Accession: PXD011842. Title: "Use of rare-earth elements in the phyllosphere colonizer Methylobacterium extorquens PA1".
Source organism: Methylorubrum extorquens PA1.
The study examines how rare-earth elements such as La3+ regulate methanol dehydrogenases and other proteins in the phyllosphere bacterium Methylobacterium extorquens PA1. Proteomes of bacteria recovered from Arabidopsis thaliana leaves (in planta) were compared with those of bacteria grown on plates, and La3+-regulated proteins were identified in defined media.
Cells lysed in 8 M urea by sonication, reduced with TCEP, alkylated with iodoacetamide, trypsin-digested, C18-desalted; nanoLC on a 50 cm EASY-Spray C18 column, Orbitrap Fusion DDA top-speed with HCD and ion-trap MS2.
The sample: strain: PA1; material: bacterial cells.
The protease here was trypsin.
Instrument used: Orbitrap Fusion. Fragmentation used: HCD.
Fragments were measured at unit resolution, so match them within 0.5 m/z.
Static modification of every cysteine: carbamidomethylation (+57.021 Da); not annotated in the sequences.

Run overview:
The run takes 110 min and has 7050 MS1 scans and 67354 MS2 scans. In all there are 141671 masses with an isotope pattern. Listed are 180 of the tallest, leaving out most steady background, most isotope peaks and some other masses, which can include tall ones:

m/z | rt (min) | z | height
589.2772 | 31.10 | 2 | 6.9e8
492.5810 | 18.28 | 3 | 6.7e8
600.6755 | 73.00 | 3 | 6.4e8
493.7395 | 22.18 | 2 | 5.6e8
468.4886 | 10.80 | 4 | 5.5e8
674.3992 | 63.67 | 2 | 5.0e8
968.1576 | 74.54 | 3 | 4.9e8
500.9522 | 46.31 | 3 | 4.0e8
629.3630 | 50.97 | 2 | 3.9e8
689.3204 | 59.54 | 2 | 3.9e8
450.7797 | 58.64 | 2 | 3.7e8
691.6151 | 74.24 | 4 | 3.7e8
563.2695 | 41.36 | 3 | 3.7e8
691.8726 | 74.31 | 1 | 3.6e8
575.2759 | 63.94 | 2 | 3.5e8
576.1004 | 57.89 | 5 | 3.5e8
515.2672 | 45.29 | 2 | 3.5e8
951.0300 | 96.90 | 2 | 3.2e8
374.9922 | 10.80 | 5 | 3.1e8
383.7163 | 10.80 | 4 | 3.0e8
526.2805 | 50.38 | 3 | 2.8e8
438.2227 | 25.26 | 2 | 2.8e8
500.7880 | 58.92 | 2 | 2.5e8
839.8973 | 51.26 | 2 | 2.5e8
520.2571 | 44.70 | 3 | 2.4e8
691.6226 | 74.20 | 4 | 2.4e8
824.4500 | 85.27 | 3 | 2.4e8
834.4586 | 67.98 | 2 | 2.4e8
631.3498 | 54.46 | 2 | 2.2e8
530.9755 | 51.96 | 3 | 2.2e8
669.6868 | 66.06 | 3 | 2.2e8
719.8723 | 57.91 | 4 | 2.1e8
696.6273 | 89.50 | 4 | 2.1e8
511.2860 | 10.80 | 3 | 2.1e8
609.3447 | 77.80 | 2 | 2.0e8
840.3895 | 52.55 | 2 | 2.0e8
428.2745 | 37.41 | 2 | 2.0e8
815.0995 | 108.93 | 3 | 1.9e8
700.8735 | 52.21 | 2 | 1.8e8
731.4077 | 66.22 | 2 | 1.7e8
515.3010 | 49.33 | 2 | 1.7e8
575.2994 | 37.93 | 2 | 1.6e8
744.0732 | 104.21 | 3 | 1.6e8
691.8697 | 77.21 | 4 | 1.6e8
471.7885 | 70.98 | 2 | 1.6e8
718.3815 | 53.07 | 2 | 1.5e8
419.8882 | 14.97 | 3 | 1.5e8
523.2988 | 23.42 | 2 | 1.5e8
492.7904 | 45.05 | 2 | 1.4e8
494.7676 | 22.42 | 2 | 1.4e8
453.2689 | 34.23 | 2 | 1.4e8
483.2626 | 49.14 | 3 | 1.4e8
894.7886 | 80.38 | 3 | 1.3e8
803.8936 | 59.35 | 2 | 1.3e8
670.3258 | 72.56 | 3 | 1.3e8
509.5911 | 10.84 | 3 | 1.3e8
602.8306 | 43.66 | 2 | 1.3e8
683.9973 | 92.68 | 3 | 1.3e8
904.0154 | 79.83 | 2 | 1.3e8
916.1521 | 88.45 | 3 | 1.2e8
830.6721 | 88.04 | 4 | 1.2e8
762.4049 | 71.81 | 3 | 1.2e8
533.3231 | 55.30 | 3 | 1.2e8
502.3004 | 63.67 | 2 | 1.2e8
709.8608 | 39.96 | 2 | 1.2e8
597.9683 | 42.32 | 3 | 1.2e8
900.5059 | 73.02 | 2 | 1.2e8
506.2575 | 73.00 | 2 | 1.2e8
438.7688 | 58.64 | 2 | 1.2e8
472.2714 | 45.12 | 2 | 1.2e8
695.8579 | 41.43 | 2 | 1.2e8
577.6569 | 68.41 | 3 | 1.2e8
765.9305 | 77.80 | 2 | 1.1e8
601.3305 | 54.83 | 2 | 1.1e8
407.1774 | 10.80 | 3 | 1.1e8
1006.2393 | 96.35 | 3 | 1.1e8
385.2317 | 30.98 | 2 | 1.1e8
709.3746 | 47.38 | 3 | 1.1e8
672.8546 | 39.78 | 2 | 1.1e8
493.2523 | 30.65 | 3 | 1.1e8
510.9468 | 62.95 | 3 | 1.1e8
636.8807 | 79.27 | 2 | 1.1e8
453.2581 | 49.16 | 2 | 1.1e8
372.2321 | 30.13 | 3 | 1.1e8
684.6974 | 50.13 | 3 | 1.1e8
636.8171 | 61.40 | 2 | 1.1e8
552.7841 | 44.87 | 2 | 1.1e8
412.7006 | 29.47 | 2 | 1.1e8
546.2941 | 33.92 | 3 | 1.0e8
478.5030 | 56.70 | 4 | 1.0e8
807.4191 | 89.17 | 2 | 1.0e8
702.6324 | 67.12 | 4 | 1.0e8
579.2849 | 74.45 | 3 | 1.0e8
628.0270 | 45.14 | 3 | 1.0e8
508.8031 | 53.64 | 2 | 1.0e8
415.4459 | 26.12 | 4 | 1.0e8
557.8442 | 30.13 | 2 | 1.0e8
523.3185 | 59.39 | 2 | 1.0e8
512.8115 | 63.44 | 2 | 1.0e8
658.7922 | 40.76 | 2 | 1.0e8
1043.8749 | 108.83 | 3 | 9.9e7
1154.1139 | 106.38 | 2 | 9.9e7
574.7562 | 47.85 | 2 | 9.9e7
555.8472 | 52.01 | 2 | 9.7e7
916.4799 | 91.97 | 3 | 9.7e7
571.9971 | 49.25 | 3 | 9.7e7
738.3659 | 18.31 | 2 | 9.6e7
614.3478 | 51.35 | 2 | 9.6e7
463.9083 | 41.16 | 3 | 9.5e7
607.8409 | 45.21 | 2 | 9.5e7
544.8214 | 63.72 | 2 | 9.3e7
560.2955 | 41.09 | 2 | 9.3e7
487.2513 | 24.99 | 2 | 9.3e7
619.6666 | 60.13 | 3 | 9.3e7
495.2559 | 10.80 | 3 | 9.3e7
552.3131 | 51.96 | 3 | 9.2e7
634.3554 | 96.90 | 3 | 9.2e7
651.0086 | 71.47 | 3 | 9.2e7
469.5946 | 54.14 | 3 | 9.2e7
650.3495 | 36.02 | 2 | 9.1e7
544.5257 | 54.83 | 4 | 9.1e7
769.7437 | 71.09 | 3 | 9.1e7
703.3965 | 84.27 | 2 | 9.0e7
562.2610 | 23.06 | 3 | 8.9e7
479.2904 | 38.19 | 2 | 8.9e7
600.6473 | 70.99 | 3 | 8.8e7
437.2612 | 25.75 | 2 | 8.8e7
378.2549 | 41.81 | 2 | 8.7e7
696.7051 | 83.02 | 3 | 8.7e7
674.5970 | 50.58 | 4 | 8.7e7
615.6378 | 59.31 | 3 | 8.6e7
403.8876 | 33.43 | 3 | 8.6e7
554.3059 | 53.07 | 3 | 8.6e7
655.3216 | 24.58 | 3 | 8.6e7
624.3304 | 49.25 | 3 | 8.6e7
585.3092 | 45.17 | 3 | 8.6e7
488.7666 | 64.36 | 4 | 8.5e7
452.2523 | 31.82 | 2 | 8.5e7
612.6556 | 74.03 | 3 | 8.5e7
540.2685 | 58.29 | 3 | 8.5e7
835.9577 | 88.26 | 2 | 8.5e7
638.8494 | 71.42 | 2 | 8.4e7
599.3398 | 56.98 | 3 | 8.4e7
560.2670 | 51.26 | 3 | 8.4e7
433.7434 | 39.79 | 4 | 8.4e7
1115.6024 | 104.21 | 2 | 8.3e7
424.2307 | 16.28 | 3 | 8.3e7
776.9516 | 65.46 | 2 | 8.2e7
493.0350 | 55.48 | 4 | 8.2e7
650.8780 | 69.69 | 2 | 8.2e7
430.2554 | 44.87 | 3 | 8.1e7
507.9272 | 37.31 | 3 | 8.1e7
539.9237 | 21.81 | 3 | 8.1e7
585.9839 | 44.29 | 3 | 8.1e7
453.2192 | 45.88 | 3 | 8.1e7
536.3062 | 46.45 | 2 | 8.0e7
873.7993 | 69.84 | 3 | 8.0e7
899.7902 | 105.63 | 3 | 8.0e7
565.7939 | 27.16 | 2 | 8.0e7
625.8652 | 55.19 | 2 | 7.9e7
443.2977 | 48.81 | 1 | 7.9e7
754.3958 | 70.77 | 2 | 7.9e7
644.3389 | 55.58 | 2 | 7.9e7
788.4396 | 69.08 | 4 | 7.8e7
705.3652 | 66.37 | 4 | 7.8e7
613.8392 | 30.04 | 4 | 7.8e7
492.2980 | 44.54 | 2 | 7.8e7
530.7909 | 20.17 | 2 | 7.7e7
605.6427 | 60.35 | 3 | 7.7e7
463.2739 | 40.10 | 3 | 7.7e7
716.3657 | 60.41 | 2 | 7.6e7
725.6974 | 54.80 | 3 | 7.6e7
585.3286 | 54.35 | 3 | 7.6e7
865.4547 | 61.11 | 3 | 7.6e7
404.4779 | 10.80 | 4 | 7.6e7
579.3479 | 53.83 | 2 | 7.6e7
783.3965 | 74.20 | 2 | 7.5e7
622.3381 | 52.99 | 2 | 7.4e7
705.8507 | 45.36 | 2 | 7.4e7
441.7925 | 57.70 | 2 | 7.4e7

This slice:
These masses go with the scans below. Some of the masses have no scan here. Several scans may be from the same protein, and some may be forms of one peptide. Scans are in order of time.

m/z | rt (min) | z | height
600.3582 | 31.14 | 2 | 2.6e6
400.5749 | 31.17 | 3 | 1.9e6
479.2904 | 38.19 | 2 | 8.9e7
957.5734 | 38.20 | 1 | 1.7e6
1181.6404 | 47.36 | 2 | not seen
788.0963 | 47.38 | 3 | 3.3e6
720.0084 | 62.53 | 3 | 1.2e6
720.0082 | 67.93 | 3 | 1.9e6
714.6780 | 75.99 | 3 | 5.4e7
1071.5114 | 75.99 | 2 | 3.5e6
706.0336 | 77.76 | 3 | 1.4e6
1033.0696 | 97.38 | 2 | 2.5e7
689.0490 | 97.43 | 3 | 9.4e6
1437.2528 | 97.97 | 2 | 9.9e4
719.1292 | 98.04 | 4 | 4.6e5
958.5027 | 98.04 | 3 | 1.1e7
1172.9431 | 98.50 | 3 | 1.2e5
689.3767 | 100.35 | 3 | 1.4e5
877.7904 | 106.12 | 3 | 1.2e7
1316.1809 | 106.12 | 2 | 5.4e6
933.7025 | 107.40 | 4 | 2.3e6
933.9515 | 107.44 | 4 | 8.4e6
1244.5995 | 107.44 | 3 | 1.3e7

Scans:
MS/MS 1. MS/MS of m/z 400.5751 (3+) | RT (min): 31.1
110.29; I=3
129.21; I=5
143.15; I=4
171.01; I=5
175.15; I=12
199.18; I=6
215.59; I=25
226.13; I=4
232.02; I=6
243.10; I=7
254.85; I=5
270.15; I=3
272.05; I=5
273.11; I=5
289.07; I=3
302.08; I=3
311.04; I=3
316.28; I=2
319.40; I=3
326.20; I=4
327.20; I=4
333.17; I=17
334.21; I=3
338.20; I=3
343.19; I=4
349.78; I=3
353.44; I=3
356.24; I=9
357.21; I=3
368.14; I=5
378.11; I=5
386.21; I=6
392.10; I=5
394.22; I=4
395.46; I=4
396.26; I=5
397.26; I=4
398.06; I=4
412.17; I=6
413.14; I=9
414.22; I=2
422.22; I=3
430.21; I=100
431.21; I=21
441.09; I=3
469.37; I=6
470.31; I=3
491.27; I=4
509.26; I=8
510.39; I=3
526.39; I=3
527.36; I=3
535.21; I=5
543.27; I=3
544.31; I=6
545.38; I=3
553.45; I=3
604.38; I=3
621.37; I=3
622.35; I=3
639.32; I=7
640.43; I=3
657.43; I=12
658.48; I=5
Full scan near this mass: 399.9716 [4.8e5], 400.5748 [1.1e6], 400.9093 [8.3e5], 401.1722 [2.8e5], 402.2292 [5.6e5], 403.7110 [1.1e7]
Peak identities:
  175.15 y1
  333.17 y3
  430.21 y4
  215.59 y4²⁺
  243.10 b2
  356.24 b3
  469.37 b4
  657.43 b6
  413.14 y4-NH3
  338.20 b3-H2O
  357.21 b3 13C
  414.22 y4-NH3 13C
  431.21 y4 13C
  658.48 b6 13C
Best candidate: NKIISTIPTGR [99%]

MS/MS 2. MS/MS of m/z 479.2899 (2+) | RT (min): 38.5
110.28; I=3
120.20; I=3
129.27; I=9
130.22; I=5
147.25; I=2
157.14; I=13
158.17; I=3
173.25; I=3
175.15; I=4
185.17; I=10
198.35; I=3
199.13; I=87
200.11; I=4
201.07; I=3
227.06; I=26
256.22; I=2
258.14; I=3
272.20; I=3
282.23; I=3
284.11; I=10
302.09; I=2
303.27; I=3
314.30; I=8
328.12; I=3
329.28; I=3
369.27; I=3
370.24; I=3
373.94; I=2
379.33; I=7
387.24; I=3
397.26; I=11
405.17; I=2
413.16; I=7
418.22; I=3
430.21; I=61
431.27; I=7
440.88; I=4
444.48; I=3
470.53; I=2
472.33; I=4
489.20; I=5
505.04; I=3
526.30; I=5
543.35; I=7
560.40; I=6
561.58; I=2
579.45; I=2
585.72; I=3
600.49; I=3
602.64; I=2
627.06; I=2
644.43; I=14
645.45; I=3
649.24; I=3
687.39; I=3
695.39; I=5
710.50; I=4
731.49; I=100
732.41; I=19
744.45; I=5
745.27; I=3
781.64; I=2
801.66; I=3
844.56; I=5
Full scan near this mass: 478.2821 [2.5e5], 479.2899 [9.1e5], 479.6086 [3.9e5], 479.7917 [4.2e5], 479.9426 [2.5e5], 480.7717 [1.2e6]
Relative to scan 1, this peptide measures about 242.14 Da lighter. Shared peaks include that scan's y1 and y4. Moved by the same mass: scan 1's b4 to 227.06 (b2 here).
Peak identities:
  175.15 y1
  430.21 y4
  543.35 y5
  644.43 y6
  731.49 y7
  844.56 y8
  227.06 b2
  314.30 b3
  157.14 y1-H2O
  526.30 y5-NH3
  397.26 b4-H2O
  199.13 a2
  431.27 y4 13C
  645.45 y6 13C
  732.41 y7 13C
Best candidate: IISTIPTGR [99%]

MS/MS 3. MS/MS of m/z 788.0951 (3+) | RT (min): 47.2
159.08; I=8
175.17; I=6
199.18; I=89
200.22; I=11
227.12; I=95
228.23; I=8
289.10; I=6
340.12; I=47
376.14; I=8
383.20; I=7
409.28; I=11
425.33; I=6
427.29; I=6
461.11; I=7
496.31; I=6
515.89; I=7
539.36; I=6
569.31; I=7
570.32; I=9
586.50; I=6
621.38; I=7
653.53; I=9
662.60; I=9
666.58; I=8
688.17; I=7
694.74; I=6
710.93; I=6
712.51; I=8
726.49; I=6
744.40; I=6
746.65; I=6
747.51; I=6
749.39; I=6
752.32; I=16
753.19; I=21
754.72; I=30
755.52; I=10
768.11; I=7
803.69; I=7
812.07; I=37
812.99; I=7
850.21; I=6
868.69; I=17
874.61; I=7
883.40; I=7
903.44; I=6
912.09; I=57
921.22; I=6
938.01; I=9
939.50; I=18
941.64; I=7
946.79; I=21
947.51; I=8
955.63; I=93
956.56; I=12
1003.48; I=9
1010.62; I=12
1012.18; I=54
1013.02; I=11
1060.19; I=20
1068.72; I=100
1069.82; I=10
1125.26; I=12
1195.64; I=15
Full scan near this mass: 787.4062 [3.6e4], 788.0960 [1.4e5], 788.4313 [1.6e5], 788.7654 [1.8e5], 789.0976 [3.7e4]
Peak identities:
  289.10 y3
  376.14 y4
  539.36 y5
  939.50 y9
  1010.62 y10
  1195.64 y12
  662.60 y13²⁺
  726.49 y14²⁺
  812.07 y16²⁺
  868.69 y17²⁺
  912.09 y18²⁺
  955.63 y19²⁺
  1012.18 y20²⁺
  1068.72 y21²⁺
  1125.26 y22²⁺
  227.12 b2
  340.12 b3
  946.79 y19-H2O²⁺
  199.18 a2
  653.53 y6 or y13-H2O²⁺
  754.72 y15²⁺ or y7
Best candidate: IIIISSINGQKGQAGQTNYSAAK [99%]

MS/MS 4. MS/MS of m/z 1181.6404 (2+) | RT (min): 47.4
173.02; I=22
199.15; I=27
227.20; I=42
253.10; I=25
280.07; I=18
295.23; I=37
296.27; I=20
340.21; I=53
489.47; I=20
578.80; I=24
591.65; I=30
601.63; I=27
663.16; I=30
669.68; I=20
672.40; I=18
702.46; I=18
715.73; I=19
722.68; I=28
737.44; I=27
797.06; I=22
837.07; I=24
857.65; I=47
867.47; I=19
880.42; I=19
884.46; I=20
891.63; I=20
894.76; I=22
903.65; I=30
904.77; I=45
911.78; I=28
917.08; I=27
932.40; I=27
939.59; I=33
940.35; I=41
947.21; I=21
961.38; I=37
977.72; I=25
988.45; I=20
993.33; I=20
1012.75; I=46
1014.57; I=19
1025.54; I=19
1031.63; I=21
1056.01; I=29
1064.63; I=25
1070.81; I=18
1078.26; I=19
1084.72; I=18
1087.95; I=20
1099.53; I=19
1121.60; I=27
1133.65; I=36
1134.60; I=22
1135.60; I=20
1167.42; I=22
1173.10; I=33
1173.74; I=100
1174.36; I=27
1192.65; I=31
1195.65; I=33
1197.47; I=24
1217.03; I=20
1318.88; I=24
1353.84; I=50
Same neutral mass as scan 3, at another charge and at about the same time. The peaks in common include scan 3's b2, b3, y9 and y12.
Peak identities:
  939.59 y9
  1195.65 y12
  227.20 b2
  340.21 b3
  911.78 b9
  737.44 y7-NH3
  1121.60 y11-NH3
  722.68 b7-H2O
  894.76 b9-NH3
  199.15 a2
  1173.10 p-H2O²⁺
Best candidate: IIIISSINGQKGQAGQTNYSAAK [60%]

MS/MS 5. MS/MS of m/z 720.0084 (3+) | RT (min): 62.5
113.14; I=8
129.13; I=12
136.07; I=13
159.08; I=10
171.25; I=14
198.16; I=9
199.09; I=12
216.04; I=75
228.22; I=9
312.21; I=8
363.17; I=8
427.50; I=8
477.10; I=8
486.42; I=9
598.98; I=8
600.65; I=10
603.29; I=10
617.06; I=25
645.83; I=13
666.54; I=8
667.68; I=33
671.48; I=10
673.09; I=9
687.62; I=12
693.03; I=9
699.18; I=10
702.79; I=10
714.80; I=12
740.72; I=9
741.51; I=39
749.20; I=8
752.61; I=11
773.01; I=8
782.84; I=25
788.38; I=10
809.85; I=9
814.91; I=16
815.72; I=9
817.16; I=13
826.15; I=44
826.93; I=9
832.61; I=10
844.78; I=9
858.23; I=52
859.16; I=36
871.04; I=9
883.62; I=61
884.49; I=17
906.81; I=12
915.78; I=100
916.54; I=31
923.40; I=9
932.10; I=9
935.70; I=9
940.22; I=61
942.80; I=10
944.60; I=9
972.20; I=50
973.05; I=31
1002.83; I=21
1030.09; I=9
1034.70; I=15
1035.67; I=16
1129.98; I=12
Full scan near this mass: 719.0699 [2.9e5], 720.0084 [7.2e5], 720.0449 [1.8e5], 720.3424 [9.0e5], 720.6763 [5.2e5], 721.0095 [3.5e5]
Peak identities:
  363.17 y3
  486.42 y8²⁺
  617.06 y10²⁺
  667.68 y11²⁺
  858.23 y14²⁺
  915.78 y15²⁺
  972.20 y16²⁺
  216.04 b2
  198.16 b2-H2O
  199.09 b2-NH3
  312.21 b3-NH3
Best candidate: TNLDSM(+15.99)FTCTRPLIEGMR [99%]

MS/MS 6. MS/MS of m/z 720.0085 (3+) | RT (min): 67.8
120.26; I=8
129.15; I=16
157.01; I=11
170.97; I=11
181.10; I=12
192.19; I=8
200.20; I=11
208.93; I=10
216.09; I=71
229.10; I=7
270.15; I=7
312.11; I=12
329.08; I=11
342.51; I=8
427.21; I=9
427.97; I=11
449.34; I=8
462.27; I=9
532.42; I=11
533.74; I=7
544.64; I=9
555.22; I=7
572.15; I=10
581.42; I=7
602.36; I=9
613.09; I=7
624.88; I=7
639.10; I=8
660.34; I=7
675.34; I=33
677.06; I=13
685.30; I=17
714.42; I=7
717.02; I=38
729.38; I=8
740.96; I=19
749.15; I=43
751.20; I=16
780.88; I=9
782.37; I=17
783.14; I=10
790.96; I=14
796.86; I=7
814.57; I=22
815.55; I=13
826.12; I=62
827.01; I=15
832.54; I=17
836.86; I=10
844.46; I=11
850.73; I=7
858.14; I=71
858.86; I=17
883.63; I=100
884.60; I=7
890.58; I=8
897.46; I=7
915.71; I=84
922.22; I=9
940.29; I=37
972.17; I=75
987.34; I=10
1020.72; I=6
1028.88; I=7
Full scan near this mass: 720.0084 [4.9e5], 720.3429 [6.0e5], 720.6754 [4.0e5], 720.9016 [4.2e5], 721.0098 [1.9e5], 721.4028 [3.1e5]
The same precursor as scan 5, but 5 min later. A modification may sit on another residue here, which would move the fragments between the two sites. The peaks in common include that scan's b2, y14²⁺, y15²⁺ and y16²⁺.
Peak identities:
  987.34 y8
  544.64 y9²⁺
  624.88 y10²⁺
  675.34 y11²⁺
  749.15 y12²⁺
  814.57 y13²⁺
  858.14 y14²⁺
  915.71 y15²⁺
  972.17 y16²⁺
  1028.88 y17²⁺
  216.09 b2
  329.08 b3
  826.12 b14²⁺
  890.58 b15²⁺
  157.01 y1-H2O
  312.11 b3-NH3
  427.21 b4-NH3
  120.26 Imm-F
Best candidate: TNLDSMFTCTRPLIEGM(+15.99)R [85%]; else TNLDSM(+15.99)FTCTRPLIEGMR [10%]

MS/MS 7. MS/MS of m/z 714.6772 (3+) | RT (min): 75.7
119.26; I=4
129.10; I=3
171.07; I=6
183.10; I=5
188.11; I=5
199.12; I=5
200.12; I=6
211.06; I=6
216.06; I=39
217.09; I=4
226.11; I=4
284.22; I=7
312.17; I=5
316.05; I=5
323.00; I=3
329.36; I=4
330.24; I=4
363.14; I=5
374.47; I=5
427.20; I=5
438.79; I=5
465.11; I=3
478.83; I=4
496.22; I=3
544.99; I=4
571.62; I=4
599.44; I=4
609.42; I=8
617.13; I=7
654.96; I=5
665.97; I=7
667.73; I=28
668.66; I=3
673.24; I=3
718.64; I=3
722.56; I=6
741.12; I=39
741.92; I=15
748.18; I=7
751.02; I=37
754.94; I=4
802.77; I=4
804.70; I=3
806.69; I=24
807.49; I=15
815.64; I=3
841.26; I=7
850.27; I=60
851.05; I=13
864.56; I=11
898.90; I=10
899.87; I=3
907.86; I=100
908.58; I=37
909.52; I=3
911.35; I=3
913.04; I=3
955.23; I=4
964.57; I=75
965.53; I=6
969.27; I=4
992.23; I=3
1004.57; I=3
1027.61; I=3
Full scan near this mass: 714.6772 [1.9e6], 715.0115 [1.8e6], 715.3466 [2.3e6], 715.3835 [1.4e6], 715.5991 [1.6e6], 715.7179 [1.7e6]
Relative to scan 5, the neutral mass is about 15.99 Da lighter. Shared peaks include that scan's b2, y3 and y11²⁺. Shifted by that mass, divided by the ion's charge: that scan's y14²⁺ to 850.27, y15²⁺ to 907.86.
Peak identities:
  363.14 y3
  667.73 y11²⁺
  741.12 y12²⁺
  806.69 y13²⁺
  850.27 y14²⁺
  907.86 y15²⁺
  216.06 b2
  329.36 b3
  199.12 b2-NH3
  312.17 b3-NH3
  427.20 b4-NH3
  188.11 a2
  898.90 y15-NH3²⁺ or y15-H2O²⁺
Best candidate: TNLDSMFTCTRPLIEGMR [99%]

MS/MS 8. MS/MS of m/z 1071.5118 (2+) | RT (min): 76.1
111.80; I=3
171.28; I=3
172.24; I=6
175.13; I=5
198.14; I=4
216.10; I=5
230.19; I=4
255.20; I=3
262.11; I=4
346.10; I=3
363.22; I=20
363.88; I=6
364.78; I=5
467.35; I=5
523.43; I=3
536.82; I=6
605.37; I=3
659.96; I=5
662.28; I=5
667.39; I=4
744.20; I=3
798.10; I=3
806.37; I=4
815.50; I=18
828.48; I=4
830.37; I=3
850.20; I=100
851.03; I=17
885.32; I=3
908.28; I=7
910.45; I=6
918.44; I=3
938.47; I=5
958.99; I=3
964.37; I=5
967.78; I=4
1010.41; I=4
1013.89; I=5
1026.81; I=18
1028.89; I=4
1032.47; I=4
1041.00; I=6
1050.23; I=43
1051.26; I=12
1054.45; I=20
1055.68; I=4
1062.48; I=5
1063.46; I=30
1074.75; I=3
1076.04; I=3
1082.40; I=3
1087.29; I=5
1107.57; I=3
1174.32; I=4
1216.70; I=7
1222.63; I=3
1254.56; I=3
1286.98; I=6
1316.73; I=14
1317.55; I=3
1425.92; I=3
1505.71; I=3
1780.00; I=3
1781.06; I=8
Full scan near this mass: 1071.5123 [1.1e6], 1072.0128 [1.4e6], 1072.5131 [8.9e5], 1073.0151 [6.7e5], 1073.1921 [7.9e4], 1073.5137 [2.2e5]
The same neutral mass as scan 7, in a different charge state and at about the same time. Recurring here: scan 7's b2, y3, y11²⁺, y13²⁺ and y14²⁺.
Peak identities:
  175.13 y1
  363.22 y3
  605.37 y5
  815.50 y7
  536.82 y9²⁺
  667.39 y11²⁺
  806.37 y13²⁺
  850.20 y14²⁺
  216.10 b2
  662.28 b6
  910.45 b8
  1780.00 b15
  346.10 y3-NH3
  1316.73 y11-NH3
  198.14 b2-H2O
  1063.46 p-NH3²⁺
  1317.55 y11-NH3 13C
Best candidate: TNLDSMFTCTRPLIEGMR [99%]

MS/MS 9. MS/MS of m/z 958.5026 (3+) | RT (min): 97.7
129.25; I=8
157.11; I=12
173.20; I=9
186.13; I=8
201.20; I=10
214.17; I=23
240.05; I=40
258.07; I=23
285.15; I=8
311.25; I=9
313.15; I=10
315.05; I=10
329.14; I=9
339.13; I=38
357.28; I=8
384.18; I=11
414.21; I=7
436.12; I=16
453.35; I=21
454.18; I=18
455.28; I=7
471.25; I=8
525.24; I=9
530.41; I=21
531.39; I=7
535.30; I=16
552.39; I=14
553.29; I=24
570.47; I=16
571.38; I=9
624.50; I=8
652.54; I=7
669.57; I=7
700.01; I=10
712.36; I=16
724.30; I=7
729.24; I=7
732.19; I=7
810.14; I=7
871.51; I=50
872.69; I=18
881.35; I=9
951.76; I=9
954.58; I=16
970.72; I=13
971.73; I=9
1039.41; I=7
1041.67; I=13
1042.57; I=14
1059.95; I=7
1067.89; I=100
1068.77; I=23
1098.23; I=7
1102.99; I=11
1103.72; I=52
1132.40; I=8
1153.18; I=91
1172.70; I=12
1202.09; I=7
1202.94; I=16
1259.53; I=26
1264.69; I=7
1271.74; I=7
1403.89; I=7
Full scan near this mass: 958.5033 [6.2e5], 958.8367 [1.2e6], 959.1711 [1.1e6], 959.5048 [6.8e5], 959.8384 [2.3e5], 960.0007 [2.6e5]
Peak identities:
  530.41 y4
  871.51 y7
  970.72 y8
  1041.67 y9
  1172.70 y10
  1271.74 y11
  1067.89 y19²⁺
  712.36 y19³⁺
  1102.99 y20²⁺
  1202.09 y22²⁺
  1259.53 y23²⁺
  157.11 b2
  258.07 b3
  357.28 b4
  471.25 b5
  570.47 b6
  669.57 b7
  240.05 b3-H2O
  339.13 b4-H2O
  453.35 b5-H2O
  552.39 b6-H2O
  553.29 b6-NH3
  652.54 b7-NH3
  129.25 a2 or y1-H2O
  531.39 y4 13C
  872.69 y7 13C
  971.73 y8 13C
Best candidate: GVTVNVVAPGYIATEMVMAVPEDIRNK [99%]

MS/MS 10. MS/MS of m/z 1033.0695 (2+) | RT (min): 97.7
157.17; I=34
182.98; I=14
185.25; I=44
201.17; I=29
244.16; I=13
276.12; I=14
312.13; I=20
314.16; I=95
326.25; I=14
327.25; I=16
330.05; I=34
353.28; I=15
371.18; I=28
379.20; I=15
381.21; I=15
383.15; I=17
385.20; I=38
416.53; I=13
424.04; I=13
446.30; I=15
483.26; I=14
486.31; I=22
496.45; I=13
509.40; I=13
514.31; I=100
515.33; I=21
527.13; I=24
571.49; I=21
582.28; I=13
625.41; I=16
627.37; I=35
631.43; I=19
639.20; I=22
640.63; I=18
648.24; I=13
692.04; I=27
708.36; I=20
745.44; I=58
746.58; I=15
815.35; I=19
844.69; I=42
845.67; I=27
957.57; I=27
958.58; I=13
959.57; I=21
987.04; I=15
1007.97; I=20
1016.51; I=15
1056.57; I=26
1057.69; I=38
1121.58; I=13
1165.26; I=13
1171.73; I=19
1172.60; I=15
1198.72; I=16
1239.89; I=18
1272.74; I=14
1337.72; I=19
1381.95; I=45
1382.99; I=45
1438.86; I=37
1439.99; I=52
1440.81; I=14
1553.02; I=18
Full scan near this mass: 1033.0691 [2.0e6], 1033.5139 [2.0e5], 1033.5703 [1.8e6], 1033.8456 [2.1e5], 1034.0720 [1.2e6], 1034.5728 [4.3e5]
Peak identities:
  276.12 y2
  446.30 y4
  631.43 y6
  745.44 y7
  844.69 y8
  957.57 y9
  1056.57 y10
  1171.73 y11
  1381.95 y13
  1438.86 y14
  185.25 b2
  314.16 b3
  385.20 b4
  514.31 b5
  627.37 b6
  371.18 y3-H2O
  486.31 a5
  157.17 a2 or y1-H2O
  515.33 b5 13C
  746.58 y7 13C
  845.67 y8 13C
  958.58 y9 13C
  1172.60 y11 13C
  1382.99 y13 13C
Best candidate: AIEAELGPIDVLVNNAGITR [99%]

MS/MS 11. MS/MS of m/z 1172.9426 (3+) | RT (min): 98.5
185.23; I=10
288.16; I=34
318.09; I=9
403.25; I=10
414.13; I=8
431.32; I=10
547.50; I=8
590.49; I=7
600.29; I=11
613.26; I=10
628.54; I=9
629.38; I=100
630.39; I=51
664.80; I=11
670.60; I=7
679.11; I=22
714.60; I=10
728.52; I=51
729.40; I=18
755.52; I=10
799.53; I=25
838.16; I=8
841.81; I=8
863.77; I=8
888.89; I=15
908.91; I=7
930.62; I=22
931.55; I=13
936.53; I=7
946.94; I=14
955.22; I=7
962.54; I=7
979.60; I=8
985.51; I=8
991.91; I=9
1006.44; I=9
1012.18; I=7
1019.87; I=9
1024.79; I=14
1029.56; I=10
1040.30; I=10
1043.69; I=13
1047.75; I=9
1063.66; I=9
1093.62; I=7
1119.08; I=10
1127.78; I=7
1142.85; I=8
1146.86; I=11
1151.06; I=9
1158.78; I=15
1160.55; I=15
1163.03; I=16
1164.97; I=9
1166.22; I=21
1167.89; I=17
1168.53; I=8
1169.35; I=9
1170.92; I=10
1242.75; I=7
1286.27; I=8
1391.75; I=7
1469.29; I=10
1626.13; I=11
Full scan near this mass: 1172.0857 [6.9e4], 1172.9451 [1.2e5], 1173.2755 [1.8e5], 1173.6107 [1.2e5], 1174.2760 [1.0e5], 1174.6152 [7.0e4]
Peak identities:
  288.16 y2
  403.25 y3
  629.38 y5
  728.52 y6
  799.53 y7
  930.62 y8
  1029.56 y9
  1160.55 y10
  946.94 y17²⁺
  185.23 b2
  600.29 b6
  1242.75 b13
  679.11 b14²⁺
  1626.13 b17
  1019.87 b21-H2O²⁺
  630.39 y5 13C
  729.40 y6 13C
  931.55 y8 13C
Best candidate: ALAQESASKGVTVNVVAPGYIATEMVMAVPEDIR [90%]

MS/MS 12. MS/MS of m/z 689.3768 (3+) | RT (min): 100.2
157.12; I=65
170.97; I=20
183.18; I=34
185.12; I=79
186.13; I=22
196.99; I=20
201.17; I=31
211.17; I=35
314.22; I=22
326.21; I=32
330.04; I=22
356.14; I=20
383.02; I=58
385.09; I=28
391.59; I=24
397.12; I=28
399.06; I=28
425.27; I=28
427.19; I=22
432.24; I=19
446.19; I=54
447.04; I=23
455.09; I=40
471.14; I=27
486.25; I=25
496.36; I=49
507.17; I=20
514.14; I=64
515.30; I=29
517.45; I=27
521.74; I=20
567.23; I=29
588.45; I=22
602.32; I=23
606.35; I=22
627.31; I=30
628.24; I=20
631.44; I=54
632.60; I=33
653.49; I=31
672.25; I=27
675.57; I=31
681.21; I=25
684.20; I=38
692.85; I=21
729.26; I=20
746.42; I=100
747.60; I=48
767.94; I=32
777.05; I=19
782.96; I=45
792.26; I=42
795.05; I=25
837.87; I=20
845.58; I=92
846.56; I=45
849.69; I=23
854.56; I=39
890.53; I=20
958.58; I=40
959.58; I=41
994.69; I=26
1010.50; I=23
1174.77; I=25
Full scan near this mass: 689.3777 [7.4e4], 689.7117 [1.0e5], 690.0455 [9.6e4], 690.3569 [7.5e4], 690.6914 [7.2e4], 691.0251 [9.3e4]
Relative to scan 10, the neutral mass is about 0.98 Da heavier. Shared peaks include that scan's b2, b3, b4, b5, b6, y4 and y6.
Peak identities:
  446.19 y4
  517.45 y5
  631.44 y6
  746.42 y7
  845.58 y8
  958.58 y9
  777.05 y15²⁺
  185.12 b2
  314.22 b3
  385.09 b4
  514.14 b5
  627.31 b6
  684.20 b7
  602.32 b12-H2O²⁺
  486.25 a5
  157.12 a2 or y1-H2O
  496.36 b10-H2O²⁺ or b5-H2O
  515.30 b5 13C
  747.60 y7 13C
  846.56 y8 13C
Best candidate: AIEAELGPIDVLVN(+0.98)NAGITR [80%]; else AIEAELGPIDVLVNN(+0.98)AGITR [20%]

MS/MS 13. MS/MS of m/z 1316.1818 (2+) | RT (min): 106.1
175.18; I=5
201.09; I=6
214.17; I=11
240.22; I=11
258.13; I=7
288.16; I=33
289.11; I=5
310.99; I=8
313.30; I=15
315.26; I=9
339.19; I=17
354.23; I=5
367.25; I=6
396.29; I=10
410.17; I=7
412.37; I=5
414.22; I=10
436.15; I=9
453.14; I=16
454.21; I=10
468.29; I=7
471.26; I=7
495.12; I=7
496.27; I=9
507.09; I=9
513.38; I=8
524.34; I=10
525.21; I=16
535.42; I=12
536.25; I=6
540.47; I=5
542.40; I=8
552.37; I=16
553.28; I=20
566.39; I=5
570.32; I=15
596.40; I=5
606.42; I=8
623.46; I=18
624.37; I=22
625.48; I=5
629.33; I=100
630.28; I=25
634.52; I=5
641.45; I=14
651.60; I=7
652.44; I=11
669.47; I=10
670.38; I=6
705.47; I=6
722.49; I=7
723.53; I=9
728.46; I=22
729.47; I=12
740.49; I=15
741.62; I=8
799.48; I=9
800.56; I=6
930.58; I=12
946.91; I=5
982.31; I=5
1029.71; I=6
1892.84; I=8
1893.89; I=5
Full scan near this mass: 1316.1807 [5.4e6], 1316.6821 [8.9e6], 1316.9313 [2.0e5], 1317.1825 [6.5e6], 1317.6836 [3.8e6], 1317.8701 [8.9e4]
Relative to scan 9, the neutral mass is about 242.14 Da lighter. The peaks in common include that scan's b3, b5, b6 and b7. Moved by the same mass: that scan's y4 to 288.16 (y2 here), y7 to 629.33 (y5 here), y8 to 728.46 (y6 here), y9 to 799.48 (y7 here), y10 to 930.58 (y8 here).
Peak identities:
  175.18 y1
  288.16 y2
  629.33 y5
  728.46 y6
  799.48 y7
  930.58 y8
  982.31 y18²⁺
  258.13 b3
  471.26 b5
  570.32 b6
  669.47 b7
  740.49 b8
  240.22 b3-H2O
  339.19 b4-H2O
  552.37 b6-H2O
  553.28 b6-NH3
  651.60 b7-H2O
  652.44 b7-NH3
  722.49 b8-H2O
  723.53 b8-NH3
  542.40 a6
  641.45 a7
  630.28 y5 13C
  670.38 b7 13C
  729.47 y6 13C
  741.62 b8 13C
Best candidate: GVTVNVVAPGYIATEMVMAVPEDIR [99%]

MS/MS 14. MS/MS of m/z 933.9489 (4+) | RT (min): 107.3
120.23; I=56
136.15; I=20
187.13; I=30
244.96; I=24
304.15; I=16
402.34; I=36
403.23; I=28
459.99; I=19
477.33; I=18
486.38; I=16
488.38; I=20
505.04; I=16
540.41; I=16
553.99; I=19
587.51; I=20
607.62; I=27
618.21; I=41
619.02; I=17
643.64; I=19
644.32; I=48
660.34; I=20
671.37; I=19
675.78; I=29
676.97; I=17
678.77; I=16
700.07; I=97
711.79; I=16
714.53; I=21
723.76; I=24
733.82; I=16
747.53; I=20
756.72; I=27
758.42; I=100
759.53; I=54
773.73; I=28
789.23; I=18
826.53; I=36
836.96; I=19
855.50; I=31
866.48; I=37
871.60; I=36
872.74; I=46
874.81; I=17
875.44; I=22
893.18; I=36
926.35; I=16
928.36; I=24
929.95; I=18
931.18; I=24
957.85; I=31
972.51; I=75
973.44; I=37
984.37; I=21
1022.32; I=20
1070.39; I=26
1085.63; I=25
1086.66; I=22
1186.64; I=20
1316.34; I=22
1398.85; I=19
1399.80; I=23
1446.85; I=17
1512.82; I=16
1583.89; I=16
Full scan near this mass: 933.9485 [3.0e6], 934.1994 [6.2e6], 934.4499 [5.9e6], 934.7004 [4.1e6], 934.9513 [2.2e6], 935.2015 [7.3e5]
Peak identities:
  402.34 y3
  644.32 y6
  758.42 y7
  871.60 y8
  972.51 y9
  1085.63 y10
  1186.64 y11
  486.38 b5
  553.99 b11²⁺
  618.21 b12²⁺
  1398.85 b13
  700.07 b13²⁺
  756.72 b14²⁺
  893.18 b17²⁺
  957.85 b18²⁺
  120.23 Imm-F
  136.15 Imm-Y
  759.53 y7 13C
  973.44 y9 13C
Best candidate: LGEADEIAHAVEYLASDEAGFVN(+0.98)GSTLTINGGQHFV [50%]

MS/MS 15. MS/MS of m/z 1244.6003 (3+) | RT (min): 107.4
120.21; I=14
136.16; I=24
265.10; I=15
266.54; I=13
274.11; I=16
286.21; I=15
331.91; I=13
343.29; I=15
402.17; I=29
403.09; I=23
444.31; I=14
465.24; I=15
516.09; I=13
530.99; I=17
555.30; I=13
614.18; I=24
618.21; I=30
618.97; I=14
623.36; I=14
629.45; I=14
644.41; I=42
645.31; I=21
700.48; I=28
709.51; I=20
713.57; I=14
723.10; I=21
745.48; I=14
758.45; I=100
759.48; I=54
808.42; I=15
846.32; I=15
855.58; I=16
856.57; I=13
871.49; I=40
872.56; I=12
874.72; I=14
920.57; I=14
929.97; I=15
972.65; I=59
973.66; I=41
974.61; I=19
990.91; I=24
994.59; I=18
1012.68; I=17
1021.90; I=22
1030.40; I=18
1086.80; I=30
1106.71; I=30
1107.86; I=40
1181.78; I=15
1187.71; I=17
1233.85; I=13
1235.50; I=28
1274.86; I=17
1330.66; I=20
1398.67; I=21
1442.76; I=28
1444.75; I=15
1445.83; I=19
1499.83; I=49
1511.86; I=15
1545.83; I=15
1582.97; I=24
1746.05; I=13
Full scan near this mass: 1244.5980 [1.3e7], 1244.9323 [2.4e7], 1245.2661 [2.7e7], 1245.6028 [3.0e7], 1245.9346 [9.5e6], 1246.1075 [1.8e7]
Peak identities:
  265.10 y2
  402.17 y3
  644.41 y6
  758.45 y7
  871.49 y8
  972.65 y9
  1330.66 y13
  1444.75 y14
  723.10 y14²⁺
  846.32 y16²⁺
  874.72 y17²⁺
  1106.71 b11
  1235.50 b12
  1511.86 b14
  1582.97 b15
  1021.90 b20²⁺
  1012.68 b20-H2O²⁺
  343.29 a4
  1398.67 b13 or y27²⁺
  120.21 Imm-F
  136.16 Imm-Y
  645.31 y6 13C
  759.48 y7 13C
  872.56 y8 13C
  973.66 y9 13C
Best candidate: LGEADEIAHAVEYLASDEAGFVNGSTLTINGGQHFV [90%]

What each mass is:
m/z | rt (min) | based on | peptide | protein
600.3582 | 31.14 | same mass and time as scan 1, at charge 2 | NKIISTIPTGR | phbB
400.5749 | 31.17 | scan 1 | NKIISTIPTGR | phbB
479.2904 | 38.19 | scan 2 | IISTIPTGR | phbB
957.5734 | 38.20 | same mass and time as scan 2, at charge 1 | IISTIPTGR | phbB
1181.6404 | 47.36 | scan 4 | IIIISSINGQKGQAGQTNYSAAK (uncertain) | phbB, if the peptide is right
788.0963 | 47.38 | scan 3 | IIIISSINGQKGQAGQTNYSAAK | phbB
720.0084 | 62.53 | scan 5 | TNLDSM(+15.99)FTCTRPLIEGMR | phbB
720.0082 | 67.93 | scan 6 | TNLDSMFTCTRPLIEGM(+15.99)R (site uncertain) | phbB
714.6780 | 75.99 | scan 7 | TNLDSMFTCTRPLIEGMR | phbB
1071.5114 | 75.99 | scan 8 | TNLDSMFTCTRPLIEGMR | phbB
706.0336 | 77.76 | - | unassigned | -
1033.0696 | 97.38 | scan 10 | AIEAELGPIDVLVNNAGITR | phbB
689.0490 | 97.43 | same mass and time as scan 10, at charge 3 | AIEAELGPIDVLVNNAGITR | phbB
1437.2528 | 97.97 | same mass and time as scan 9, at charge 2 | GVTVNVVAPGYIATEMVMAVPEDIRNK | phbB
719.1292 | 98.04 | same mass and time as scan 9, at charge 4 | GVTVNVVAPGYIATEMVMAVPEDIRNK | phbB
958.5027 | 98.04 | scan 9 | GVTVNVVAPGYIATEMVMAVPEDIRNK | phbB
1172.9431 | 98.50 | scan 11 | ALAQESASKGVTVNVVAPGYIATEMVMAVPEDIR | phbB
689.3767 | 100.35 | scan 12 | AIEAELGPIDVLVN(+0.98)NAGITR (site uncertain) | phbB
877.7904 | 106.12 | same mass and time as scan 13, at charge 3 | GVTVNVVAPGYIATEMVMAVPEDIR | phbB
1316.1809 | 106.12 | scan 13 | GVTVNVVAPGYIATEMVMAVPEDIR | phbB
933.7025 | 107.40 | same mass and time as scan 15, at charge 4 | LGEADEIAHAVEYLASDEAGFVNGSTLTINGGQHFV | phbB
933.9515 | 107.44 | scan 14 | LGEADEIAHAVEYLASDEAGFVN(+0.98)GSTLTINGGQHFV (uncertain) | phbB, if the peptide is right
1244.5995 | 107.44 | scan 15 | LGEADEIAHAVEYLASDEAGFVNGSTLTINGGQHFV | phbB

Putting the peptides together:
- Scans 1, 2, 3, 5, 6, 7, 8, 9, 10, 11, 12, 13 and 15: 9 peptides of Acetoacetyl-CoA reductase (phbB, A0A1S1P0X8, Methylorubrum extorquens). These scans cover residues 70-89, 107-124, 131-153 and 162-242 of its 242 residues. Scans 4 and 14 may belong here too.